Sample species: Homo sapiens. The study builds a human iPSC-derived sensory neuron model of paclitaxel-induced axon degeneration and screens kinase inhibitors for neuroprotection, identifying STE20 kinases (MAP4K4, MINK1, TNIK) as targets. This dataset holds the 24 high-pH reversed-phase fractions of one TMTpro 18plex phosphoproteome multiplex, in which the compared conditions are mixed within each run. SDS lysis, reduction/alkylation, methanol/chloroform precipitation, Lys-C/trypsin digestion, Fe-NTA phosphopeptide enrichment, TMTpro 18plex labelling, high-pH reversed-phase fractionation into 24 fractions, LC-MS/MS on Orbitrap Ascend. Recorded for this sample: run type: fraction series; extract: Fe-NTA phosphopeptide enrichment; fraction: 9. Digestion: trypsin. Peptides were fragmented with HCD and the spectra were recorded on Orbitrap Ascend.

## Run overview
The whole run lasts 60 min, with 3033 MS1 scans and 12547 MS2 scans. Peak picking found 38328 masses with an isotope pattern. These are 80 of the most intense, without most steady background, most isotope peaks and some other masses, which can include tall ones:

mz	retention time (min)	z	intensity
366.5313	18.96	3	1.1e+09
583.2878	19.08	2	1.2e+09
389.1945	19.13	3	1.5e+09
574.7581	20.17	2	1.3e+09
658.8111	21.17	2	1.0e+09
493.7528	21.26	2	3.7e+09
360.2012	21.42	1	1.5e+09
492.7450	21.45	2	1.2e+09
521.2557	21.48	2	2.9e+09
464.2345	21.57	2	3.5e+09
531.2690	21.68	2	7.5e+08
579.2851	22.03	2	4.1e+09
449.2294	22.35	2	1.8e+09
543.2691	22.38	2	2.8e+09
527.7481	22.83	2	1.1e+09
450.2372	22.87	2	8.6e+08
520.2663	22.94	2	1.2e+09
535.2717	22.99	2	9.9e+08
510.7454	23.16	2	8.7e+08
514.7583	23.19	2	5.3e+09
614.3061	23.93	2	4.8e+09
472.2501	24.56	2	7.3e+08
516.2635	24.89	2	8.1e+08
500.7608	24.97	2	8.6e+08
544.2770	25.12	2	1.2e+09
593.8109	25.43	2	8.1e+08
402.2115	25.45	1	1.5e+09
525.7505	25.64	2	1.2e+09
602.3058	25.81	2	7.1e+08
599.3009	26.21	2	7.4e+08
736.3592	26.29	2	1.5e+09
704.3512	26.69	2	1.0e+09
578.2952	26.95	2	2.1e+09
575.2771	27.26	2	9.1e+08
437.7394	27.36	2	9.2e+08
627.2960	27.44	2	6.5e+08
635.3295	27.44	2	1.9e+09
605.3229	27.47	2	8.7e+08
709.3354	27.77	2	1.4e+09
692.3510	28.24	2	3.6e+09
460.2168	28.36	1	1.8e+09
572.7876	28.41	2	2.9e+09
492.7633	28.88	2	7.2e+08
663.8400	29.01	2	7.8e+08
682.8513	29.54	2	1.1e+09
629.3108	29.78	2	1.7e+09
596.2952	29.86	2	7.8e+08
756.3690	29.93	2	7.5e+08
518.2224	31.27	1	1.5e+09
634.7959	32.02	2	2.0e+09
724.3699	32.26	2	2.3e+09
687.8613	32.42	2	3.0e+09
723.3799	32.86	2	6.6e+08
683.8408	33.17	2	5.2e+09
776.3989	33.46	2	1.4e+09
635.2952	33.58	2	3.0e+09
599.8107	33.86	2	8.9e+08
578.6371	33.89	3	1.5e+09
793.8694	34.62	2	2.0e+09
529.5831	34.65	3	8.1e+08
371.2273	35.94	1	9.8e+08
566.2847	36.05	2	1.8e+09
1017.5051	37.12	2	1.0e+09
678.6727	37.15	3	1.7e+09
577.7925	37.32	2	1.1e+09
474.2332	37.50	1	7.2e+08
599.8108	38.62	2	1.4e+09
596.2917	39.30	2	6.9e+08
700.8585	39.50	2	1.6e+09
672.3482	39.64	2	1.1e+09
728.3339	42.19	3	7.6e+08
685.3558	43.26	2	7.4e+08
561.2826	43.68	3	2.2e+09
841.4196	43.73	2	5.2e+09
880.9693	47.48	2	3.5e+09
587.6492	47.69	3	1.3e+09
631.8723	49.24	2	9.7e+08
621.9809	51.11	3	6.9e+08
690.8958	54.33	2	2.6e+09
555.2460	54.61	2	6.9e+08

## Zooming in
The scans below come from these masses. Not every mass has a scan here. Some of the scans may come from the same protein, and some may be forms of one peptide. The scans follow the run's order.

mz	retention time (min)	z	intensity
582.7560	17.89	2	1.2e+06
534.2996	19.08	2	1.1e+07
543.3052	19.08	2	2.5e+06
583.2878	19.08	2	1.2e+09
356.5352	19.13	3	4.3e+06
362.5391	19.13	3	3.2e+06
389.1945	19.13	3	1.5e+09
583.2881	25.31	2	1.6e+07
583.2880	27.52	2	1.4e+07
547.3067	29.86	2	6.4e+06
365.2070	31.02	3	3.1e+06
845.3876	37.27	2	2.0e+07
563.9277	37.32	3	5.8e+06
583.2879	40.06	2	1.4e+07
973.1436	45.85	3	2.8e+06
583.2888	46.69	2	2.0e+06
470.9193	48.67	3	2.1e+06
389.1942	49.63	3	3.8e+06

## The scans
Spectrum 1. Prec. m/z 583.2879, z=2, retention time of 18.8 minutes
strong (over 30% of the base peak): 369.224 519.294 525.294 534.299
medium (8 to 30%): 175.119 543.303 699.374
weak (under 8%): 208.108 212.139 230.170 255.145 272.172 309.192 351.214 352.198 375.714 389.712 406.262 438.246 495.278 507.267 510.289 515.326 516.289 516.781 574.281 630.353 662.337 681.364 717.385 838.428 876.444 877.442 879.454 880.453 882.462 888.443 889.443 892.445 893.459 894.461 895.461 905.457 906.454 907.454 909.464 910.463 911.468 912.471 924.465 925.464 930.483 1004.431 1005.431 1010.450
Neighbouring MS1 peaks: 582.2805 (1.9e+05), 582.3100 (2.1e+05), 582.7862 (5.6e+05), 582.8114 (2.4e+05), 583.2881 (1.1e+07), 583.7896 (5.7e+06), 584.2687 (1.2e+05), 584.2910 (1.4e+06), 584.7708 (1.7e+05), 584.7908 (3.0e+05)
Sequences that fit: {"[TMTpro]-THSS[Phospho]PPR": "high, 95%"}
From: Hepatic and glial cell adhesion molecule (HEPACAM, Q14CZ8)
Peak annotations:
y1: 175.119
y2: 272.172
y3: 369.224
b1: 406.262
b3: 630.353
y2-NH3: 255.145
y3-H2O: 351.214
y3-NH3: 352.198
y4-H3PO4: 438.246
y6-H3PO4: 662.337
b4-H3PO4: 699.374
a2: 515.326
prec-H3PO4^2+: 534.299
prec-H2O^2+: 574.281

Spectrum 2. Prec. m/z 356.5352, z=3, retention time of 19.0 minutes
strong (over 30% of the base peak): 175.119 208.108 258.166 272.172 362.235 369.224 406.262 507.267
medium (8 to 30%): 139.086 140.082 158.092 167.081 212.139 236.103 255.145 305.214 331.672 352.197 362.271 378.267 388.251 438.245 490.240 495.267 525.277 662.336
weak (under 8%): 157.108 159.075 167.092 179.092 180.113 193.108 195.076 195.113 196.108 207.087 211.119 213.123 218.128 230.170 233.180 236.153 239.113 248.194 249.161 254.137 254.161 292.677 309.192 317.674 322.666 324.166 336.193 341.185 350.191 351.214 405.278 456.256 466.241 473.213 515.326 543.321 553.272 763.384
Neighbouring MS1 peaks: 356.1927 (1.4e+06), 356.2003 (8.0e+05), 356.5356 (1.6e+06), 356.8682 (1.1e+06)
Compared with scan 1, the neutral mass is about 97.98 Da lighter. Recurring here: scan 1's b1, y1, y2 and y3.
Sequences that fit: {"[TMTpro]-THSS[Dehydrated]PPR": "low, 55%", "[TMTpro]-THS[Dehydrated]SPPR": "very low, 35%"}
From: Hepatic and glial cell adhesion molecule (HEPACAM, Q14CZ8)
Peak annotations for the first candidate:
y1: 175.119
y2: 272.172
y3: 369.224
y4: 438.245
y5: 525.277
y6: 662.336
y6^2+: 331.672
b1: 406.262
b2: 543.321
b4^2+: 350.191
y1-H2O: 157.108
y1-NH3: 158.092
y2-H2O: 254.161
y2-NH3: 255.145
y3-H2O: 351.214
y3-NH3: 352.197
y5-H2O: 507.267
y5-H2O^2+: 254.137
y6-H2O^2+: 322.666
b4-H2O^2+: 341.185
a1: 378.267
a2: 515.326
int S[Dehydrated]P-CO: 139.086
int S[Dehydrated]P: 167.081
int PP: 195.113
whole tag: 305.214

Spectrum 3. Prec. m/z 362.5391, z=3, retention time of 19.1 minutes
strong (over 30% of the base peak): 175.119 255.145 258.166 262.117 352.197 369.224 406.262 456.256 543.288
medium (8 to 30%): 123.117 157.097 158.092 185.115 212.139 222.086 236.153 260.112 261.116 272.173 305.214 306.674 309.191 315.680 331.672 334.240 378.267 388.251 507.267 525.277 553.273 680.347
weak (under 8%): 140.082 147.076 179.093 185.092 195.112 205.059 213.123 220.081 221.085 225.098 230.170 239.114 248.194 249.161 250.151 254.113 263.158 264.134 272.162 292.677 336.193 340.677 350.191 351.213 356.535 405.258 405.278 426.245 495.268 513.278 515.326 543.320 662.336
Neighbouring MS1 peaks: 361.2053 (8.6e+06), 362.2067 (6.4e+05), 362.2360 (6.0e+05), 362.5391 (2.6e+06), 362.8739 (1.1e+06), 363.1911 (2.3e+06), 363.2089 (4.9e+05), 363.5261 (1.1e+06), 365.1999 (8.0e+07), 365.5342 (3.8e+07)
Relative to scan 1, this peptide measures about 79.97 Da lighter. Recurring here: that scan's b1, y1, y2 and y3.
Sequences that fit: {"[TMTpro]-THSSPPR": "very high, 99%"}
From: Hepatic and glial cell adhesion molecule (HEPACAM, Q14CZ8)
Peak annotations:
y1: 175.119
y2: 272.173
y3: 369.224
y3^2+: 185.115
y4: 456.256
y5: 543.288
y6: 680.347
y6^2+: 340.677
b1: 406.262
b2: 543.320
b2^2+: 272.162
b3^2+: 315.680
y1-NH3: 158.092
y2-NH3: 255.145
y3-H2O: 351.213
y3-NH3: 352.197
y5-H2O: 525.277
y6-H2O: 662.336
y6-H2O^2+: 331.672
b2-H2O^2+: 263.158
b3-H2O^2+: 306.674
b4-H2O^2+: 350.191
a1: 378.267
a2: 515.326
prec-H2O^3+: 356.535
int SP-CO: 157.097
int SP: 185.092
int PP: 195.112
int HS: 225.098
whole tag: 305.214

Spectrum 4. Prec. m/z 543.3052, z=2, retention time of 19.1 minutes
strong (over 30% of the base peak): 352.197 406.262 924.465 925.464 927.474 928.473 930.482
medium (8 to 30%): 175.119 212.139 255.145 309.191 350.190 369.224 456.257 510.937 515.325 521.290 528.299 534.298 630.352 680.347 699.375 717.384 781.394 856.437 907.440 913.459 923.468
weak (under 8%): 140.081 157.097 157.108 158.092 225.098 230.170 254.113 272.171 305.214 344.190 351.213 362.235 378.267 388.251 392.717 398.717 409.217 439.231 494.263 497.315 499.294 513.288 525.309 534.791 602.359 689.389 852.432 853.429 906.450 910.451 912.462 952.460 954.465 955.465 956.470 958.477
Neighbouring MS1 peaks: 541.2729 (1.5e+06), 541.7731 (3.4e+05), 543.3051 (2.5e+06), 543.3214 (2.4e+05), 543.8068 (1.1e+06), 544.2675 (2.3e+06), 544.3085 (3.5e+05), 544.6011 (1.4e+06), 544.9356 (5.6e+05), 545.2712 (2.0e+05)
The same neutral mass as scan 3, at another charge and at about the same time. The peaks in common include that scan's b1, y1, y2, y3, y4 and y6.
Sequences that fit: {"[TMTpro]-THSSPPR": "very high, 99%"}
From: Hepatic and glial cell adhesion molecule (HEPACAM, Q14CZ8)
Peak annotations:
y1: 175.119
y2: 272.171
y3: 369.224
y4: 456.257
y6: 680.347
b1: 406.262
b3: 630.352
b4: 717.384
y1-H2O: 157.108
y1-NH3: 158.092
y2-NH3: 255.145
y3-H2O: 351.213
y3-NH3: 352.197
y4-NH3: 439.231
b2-H2O: 525.309
b4-H2O: 699.375
b4-H2O^2+: 350.190
b5-H2O^2+: 398.717
a1: 378.267
a2: 515.325
a3: 602.359
a4: 689.389
prec-H2O^2+: 534.298
prec-NH3^2+: 534.791
whole tag: 305.214

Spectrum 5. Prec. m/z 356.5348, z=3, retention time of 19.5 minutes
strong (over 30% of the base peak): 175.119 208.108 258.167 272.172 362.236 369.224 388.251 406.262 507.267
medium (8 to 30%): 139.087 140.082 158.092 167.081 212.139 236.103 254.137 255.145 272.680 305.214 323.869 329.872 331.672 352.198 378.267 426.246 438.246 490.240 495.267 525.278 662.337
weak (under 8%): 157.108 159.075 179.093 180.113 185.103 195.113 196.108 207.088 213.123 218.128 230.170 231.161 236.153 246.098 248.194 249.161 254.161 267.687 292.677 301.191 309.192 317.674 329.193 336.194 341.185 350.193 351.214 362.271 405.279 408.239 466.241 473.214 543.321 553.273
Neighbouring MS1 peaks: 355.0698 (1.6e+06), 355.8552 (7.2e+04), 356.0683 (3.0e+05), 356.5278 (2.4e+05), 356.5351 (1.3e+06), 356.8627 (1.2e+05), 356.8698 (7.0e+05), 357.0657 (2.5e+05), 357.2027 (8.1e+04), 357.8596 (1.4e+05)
Against scan 3, this peptide measures about 18.01 Da lighter. Recurring here: that scan's b1, b2, y1, y2 and y3. Shifted by that mass, divided by the ion's charge: that scan's y4 to 438.246, y5 to 525.278, y6 to 662.337, y6^2+ to 331.672.
Sequences that fit: {"[TMTpro]-THSS[Dehydrated]PPR": "high, 85%", "another sequence or form": "very low, 15%"}
From: Hepatic and glial cell adhesion molecule (HEPACAM, Q14CZ8)
Peak annotations:
y1: 175.119
y2: 272.172
y3: 369.224
y4: 438.246
y5: 525.278
y6: 662.337
y6^2+: 331.672
b1: 406.262
b2: 543.321
b4^2+: 350.193
y1-H2O: 157.108
y1-NH3: 158.092
y2-H2O: 254.161
y2-NH3: 255.145
y3-H2O: 351.214
y3-NH3: 352.198
y5-H2O: 507.267
y5-H2O^2+: 254.137
b4-H2O^2+: 341.185
a1: 378.267
int S[Dehydrated]P-CO: 139.087
int S[Dehydrated]P: 167.081
int PP: 195.113
whole tag: 305.214

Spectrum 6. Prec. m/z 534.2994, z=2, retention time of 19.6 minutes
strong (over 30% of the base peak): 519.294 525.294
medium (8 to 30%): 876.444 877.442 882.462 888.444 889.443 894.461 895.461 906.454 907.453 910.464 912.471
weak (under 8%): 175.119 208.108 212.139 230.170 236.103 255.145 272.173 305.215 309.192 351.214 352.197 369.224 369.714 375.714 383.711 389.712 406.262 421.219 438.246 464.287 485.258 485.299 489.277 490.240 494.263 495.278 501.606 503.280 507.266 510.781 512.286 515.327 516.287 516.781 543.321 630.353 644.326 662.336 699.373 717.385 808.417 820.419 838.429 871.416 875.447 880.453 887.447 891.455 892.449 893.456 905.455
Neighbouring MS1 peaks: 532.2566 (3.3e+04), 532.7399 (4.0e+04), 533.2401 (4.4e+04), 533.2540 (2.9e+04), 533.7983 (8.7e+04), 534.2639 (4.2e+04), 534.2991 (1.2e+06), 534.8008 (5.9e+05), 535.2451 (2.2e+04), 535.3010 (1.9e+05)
Same neutral mass as scan 5, in a different charge state and at about the same time. Recurring here: that scan's b1, b2, y1, y2, y3, y4 and y6.
Sequences that fit: {"[TMTpro]-THSS[Dehydrated]PPR": "moderate, 75%", "another sequence or form": "very low, 25%"}
From: Hepatic and glial cell adhesion molecule (HEPACAM, Q14CZ8), if the peptide is right
Peak annotations:
y1: 175.119
y2: 272.173
y3: 369.224
y4: 438.246
y6: 662.336
b1: 406.262
b2: 543.321
b3: 630.353
b4: 699.373
y2-NH3: 255.145
y3-H2O: 351.214
y3-NH3: 352.197
y4-NH3: 421.219
y5-H2O: 507.266
y6-H2O: 644.326
b5-H2O^2+: 389.712
a2: 515.327
prec-H2O^2+: 525.294
whole tag: 305.215

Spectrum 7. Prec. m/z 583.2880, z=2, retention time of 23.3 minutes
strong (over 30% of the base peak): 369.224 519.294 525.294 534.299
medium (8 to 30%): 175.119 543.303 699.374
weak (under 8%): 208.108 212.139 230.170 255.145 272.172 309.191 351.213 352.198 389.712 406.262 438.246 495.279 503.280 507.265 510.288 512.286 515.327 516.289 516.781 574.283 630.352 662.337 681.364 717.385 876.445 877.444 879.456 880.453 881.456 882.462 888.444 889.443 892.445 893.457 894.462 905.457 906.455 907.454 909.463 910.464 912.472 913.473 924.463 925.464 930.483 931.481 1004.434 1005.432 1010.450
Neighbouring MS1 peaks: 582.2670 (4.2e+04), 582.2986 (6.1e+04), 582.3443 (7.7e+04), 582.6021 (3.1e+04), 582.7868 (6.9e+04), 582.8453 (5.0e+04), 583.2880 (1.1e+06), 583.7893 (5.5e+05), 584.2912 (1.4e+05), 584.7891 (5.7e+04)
The same precursor as scan 1, but 5 min later. The peaks in common include that scan's b1, b3, y1, y2 and y3.
Sequences that fit: {"[TMTpro]-THSS[Phospho]PPR": "high, 95%"}
From: Hepatic and glial cell adhesion molecule (HEPACAM, Q14CZ8)
Peak annotations:
y1: 175.119
y2: 272.172
y3: 369.224
b1: 406.262
b3: 630.352
y2-NH3: 255.145
y3-H2O: 351.213
y3-NH3: 352.198
y4-H3PO4: 438.246
y6-H3PO4: 662.337
b4-H3PO4: 699.374
a2: 515.327
prec-H3PO4^2+: 534.299
prec-H2O^2+: 574.283

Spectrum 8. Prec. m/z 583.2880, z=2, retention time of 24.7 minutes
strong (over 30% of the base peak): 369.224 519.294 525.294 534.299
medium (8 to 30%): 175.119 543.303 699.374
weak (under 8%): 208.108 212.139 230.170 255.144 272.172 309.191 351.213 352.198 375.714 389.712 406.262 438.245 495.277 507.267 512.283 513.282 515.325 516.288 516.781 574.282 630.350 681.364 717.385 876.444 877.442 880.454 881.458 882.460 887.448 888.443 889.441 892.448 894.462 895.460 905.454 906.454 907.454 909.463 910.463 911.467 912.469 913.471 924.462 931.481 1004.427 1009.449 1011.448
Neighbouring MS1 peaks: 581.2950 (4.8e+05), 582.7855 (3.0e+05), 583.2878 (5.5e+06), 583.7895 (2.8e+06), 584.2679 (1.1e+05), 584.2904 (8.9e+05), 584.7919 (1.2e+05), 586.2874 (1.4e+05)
Same precursor as scan 7. Shared peaks include scan 7's b1, b3, y1, y2 and y3.
Sequences that fit: {"[TMTpro]-THSS[Phospho]PPR": "very high, 99%"}
From: Hepatic and glial cell adhesion molecule (HEPACAM, Q14CZ8)
Peak annotations:
y1: 175.119
y2: 272.172
y3: 369.224
b1: 406.262
b3: 630.350
y2-NH3: 255.144
y3-H2O: 351.213
y3-NH3: 352.198
y4-H3PO4: 438.245
b4-H3PO4: 699.374
a2: 515.325
prec-H3PO4^2+: 534.299
prec-H2O^2+: 574.282

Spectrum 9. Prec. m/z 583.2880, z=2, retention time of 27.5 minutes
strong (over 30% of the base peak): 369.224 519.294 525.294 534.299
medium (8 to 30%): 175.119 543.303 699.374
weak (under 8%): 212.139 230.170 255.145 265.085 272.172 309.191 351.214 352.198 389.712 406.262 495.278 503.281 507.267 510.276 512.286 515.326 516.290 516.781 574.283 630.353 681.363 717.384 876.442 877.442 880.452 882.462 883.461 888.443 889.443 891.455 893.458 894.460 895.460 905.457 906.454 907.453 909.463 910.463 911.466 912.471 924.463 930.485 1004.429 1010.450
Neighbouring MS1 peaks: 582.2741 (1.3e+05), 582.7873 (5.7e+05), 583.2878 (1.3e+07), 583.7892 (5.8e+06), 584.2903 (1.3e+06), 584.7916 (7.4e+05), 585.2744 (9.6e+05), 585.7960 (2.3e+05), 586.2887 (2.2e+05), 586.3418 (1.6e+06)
The same precursor as scan 7, but 4 min later. Recurring here: that scan's b1, b3, y1, y2 and y3.
Sequences that fit: {"[TMTpro]-THSS[Phospho]PPR": "very high, 98%"}
From: Hepatic and glial cell adhesion molecule (HEPACAM, Q14CZ8)
Peak annotations:
y1: 175.119
y2: 272.172
y3: 369.224
b1: 406.262
b3: 630.353
y2-NH3: 255.145
y3-H2O: 351.214
y3-NH3: 352.198
b4-H3PO4: 699.374
a2: 515.326
prec-H3PO4^2+: 534.299
prec-H2O^2+: 574.283

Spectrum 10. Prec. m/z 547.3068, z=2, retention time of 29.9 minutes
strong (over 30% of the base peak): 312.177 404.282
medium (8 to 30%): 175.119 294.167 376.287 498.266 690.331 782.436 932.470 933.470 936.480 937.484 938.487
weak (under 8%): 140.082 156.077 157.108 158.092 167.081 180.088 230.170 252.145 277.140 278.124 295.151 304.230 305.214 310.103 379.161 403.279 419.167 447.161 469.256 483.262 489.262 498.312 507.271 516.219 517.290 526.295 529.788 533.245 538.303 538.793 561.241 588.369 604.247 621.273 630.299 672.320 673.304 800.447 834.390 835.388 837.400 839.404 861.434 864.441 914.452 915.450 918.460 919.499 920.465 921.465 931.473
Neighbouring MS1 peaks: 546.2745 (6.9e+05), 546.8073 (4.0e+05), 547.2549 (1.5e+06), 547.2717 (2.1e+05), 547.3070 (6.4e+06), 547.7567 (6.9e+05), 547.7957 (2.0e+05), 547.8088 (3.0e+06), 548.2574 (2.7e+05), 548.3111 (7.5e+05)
Sequences that fit: unidentified

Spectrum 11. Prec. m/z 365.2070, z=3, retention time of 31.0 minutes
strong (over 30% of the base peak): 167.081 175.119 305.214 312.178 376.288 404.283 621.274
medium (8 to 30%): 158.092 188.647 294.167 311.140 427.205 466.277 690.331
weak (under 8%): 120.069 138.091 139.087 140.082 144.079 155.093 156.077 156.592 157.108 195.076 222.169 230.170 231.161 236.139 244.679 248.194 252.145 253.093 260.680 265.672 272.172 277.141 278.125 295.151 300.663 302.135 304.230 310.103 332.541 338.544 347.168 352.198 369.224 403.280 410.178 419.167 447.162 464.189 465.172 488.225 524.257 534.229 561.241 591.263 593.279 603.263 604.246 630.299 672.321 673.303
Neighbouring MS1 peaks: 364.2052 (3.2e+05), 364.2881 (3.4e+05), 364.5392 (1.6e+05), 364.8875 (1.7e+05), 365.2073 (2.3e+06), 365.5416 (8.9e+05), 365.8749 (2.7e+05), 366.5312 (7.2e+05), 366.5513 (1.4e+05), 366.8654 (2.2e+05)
Sequences that fit: {"[TMTpro]-VPS[Dehydrated]PDHR": "high, 90%"}
From: Pre-mRNA-splicing factor 38A (PRPF38A, Q8NAV1)
Peak annotations:
y1: 175.119
y2: 312.178
y2^2+: 156.592
y3: 427.205
y4: 524.257
y5: 593.279
y6: 690.331
b1: 404.283
y1-H2O: 157.108
y1-NH3: 158.092
y2-H2O: 294.167
y2-NH3: 295.151
y3-NH3: 410.178
y6-H2O: 672.321
y6-NH3: 673.303
a1: 376.288
int PS[Dehydrated]-CO: 139.087
int PS[Dehydrated]: 167.081
int DH: 253.093
int S[Dehydrated]PDH: 419.167
whole tag: 305.214

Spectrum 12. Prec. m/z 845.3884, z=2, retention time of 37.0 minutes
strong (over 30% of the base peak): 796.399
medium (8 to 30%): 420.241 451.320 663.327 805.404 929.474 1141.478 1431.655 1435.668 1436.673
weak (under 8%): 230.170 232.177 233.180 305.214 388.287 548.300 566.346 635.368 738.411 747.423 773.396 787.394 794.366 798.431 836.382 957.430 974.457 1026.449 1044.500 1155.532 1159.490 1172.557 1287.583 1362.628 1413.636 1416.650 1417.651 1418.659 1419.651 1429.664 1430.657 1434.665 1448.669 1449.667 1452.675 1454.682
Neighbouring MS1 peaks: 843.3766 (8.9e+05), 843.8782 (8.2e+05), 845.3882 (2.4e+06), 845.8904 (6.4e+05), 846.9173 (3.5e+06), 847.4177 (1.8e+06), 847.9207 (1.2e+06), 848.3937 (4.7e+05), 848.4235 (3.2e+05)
Sequences that fit: {"[TMTpro]-DQDMYS[Phospho]DK[TMTpro]": "very high, 99%"}
From: Oxysterol-binding protein-related protein 8 (OSBPL8, Q9BZF1)
Peak annotations:
y1: 451.320
y2: 566.346
b1: 420.241
b2: 548.300
b3: 663.327
b4: 794.366
b5: 957.430
y3-H3PO4: 635.368
y4-H3PO4: 798.431
y5-H3PO4: 929.474
y6-H3PO4: 1044.500
y7-H3PO4: 1172.557
b6-H3PO4: 1026.449
b7-H3PO4: 1141.478
prec-H3PO4^2+: 796.399
prec-H2O^2+: 836.382
whole tag: 305.214

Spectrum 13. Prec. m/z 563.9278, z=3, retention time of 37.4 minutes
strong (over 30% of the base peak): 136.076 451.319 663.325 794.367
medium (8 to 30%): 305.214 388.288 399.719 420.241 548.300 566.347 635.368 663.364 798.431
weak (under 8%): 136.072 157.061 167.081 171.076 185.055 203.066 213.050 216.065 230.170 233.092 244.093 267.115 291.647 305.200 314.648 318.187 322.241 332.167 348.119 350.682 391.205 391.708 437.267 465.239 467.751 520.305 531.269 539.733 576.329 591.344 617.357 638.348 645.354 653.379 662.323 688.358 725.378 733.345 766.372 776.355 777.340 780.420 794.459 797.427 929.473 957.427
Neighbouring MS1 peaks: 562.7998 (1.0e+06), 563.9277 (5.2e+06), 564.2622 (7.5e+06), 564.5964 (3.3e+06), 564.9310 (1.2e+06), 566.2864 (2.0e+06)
Same neutral mass as scan 12, in a different charge state and at about the same time. The peaks in common include that scan's b1, b2, b3, b4, b5, y1 and y2.
Sequences that fit: {"[TMTpro]-DQDMYS[Phospho]DK[TMTpro]": "very high, 99%"}
From: Oxysterol-binding protein-related protein 8 (OSBPL8, Q9BZF1)
Peak annotations:
y1: 451.319
y2: 566.347
y3: 733.345
b1: 420.241
b2: 548.300
b3: 663.325
b4: 794.367
b5: 957.427
y3-H3PO4: 635.368
y3-H3PO4^2+: 318.187
y4-H3PO4: 798.431
y4-H3PO4^2+: 399.719
y5-H3PO4: 929.473
y5-H3PO4^2+: 465.239
b4-H2O: 776.355
b4-NH3: 777.340
a2: 520.305
a4: 766.372
prec-H3PO4^3+: 531.269
int QD: 244.093
Imm-Y: 136.076
whole tag: 305.214

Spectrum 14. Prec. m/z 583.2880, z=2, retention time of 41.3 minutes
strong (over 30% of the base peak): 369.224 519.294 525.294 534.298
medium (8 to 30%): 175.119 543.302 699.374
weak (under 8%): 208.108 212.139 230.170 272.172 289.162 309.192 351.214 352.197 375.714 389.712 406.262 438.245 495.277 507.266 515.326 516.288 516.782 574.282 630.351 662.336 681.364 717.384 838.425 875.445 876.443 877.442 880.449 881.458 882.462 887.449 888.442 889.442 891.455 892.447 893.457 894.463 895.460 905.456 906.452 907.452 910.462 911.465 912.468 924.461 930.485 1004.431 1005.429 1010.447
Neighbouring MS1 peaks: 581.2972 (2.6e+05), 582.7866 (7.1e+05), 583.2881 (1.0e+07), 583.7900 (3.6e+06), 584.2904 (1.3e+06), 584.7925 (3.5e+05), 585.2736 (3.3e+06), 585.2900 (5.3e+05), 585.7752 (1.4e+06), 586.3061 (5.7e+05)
The same precursor as scan 7, but 18 min later. Shared peaks include scan 7's b1, b3, y1, y2 and y3.
Sequences that fit: {"[TMTpro]-THSS[Phospho]PPR": "high, 85%", "another sequence or form": "very low, 15%"}
From: Hepatic and glial cell adhesion molecule (HEPACAM, Q14CZ8)
Peak annotations:
y1: 175.119
y2: 272.172
y3: 369.224
b1: 406.262
b3: 630.351
y3-H2O: 351.214
y3-NH3: 352.197
y4-H3PO4: 438.245
y6-H3PO4: 662.336
b4-H3PO4: 699.374
a2: 515.326
prec-H3PO4^2+: 534.298
prec-H2O^2+: 574.282

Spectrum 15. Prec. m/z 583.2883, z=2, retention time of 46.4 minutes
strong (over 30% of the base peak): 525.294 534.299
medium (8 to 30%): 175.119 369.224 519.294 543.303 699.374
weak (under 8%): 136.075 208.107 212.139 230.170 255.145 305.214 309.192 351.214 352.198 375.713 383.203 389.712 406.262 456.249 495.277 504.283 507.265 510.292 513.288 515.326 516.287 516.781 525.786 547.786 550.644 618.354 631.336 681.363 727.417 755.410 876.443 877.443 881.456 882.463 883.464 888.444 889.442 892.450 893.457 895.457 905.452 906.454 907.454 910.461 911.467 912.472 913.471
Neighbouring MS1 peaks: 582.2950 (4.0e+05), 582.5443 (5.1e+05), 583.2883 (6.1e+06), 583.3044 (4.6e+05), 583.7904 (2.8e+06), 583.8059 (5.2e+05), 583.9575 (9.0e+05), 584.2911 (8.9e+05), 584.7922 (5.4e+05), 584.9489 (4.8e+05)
The same precursor as scan 7, but 23 min later. The peaks in common include that scan's b1, y1 and y3.
Sequences that fit: {"[TMTpro]-THSS[Phospho]PPR": "low, 60%", "[TMTpro]-THS[Phospho]SPPR": "very low, 25%"}
From: Hepatic and glial cell adhesion molecule (HEPACAM, Q14CZ8)
Peak annotations for the first candidate:
y1: 175.119
y3: 369.224
b1: 406.262
y2-NH3: 255.145
y3-H2O: 351.214
y3-NH3: 352.198
b4-H3PO4: 699.374
a2: 515.326
prec-H3PO4^2+: 534.299
whole tag: 305.214

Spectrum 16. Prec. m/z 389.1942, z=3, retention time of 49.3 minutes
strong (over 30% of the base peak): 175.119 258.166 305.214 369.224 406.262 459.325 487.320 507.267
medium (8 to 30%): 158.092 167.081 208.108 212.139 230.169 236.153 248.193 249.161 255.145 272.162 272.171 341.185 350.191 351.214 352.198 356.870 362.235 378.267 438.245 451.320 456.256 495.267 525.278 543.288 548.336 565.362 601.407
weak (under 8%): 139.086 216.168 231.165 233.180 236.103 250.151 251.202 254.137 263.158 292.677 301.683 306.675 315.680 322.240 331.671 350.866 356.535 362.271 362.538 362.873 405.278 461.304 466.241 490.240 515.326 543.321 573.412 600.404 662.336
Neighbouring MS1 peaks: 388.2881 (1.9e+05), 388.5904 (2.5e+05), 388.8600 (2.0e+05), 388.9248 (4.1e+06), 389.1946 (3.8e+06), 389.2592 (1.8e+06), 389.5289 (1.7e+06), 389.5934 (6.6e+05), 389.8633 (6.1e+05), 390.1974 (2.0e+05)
Same neutral mass as scan 1, in a different charge state, but 31 min later. Shared peaks include scan 1's b1, y1, y2 and y3.
Sequences that fit: {"[TMTpro]-THSS[Phospho]PPR": "low, 55%", "[TMTpro]-THS[Phospho]SPPR": "low, 45%"}
From: Hepatic and glial cell adhesion molecule (HEPACAM, Q14CZ8)
Peak annotations for the first candidate:
y1: 175.119
y2: 272.171
y3: 369.224
b1: 406.262
b2: 543.321
b2^2+: 272.162
b3^2+: 315.680
y1-NH3: 158.092
y2-NH3: 255.145
y3-H2O: 351.214
y3-NH3: 352.198
y4-H3PO4: 438.245
y5-H3PO4: 525.278
y6-H3PO4: 662.336
y6-H3PO4^2+: 331.671
b2-H2O^2+: 263.158
b3-H2O^2+: 306.675
b4-H3PO4^2+: 350.191
a1: 378.267
a2: 515.326
prec-H3PO4^3+: 356.535
whole tag: 305.214

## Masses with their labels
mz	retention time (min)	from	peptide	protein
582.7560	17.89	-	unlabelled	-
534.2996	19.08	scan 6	[TMTpro]-THSS[Dehydrated]PPR (uncertain)	HEPACAM, if the peptide is right
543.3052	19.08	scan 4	[TMTpro]-THSSPPR	HEPACAM
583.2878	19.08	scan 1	[TMTpro]-THSS[Phospho]PPR	HEPACAM
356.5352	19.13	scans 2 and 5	[TMTpro]-THSS[Dehydrated]PPR	HEPACAM
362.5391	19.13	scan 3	[TMTpro]-THSSPPR	HEPACAM
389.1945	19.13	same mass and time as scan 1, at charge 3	[TMTpro]-THSS[Phospho]PPR	HEPACAM
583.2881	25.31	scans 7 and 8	[TMTpro]-THSS[Phospho]PPR	HEPACAM
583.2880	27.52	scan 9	[TMTpro]-THSS[Phospho]PPR	HEPACAM
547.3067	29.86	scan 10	unlabelled	-
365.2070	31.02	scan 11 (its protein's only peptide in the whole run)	[TMTpro]-VPS[Dehydrated]PDHR	PRPF38A (rests on one peptide)
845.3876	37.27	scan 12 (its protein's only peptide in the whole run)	[TMTpro]-DQDMYS[Phospho]DK[TMTpro]	OSBPL8 (rests on one peptide)
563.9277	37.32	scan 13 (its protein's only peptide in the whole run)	[TMTpro]-DQDMYS[Phospho]DK[TMTpro]	OSBPL8 (rests on one peptide)
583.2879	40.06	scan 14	[TMTpro]-THSS[Phospho]PPR	HEPACAM
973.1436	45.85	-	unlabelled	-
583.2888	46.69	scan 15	[TMTpro]-THSS[Phospho]PPR (site uncertain)	HEPACAM
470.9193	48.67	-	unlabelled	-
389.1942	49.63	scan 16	[TMTpro]-THSS[Phospho]PPR (site uncertain)	HEPACAM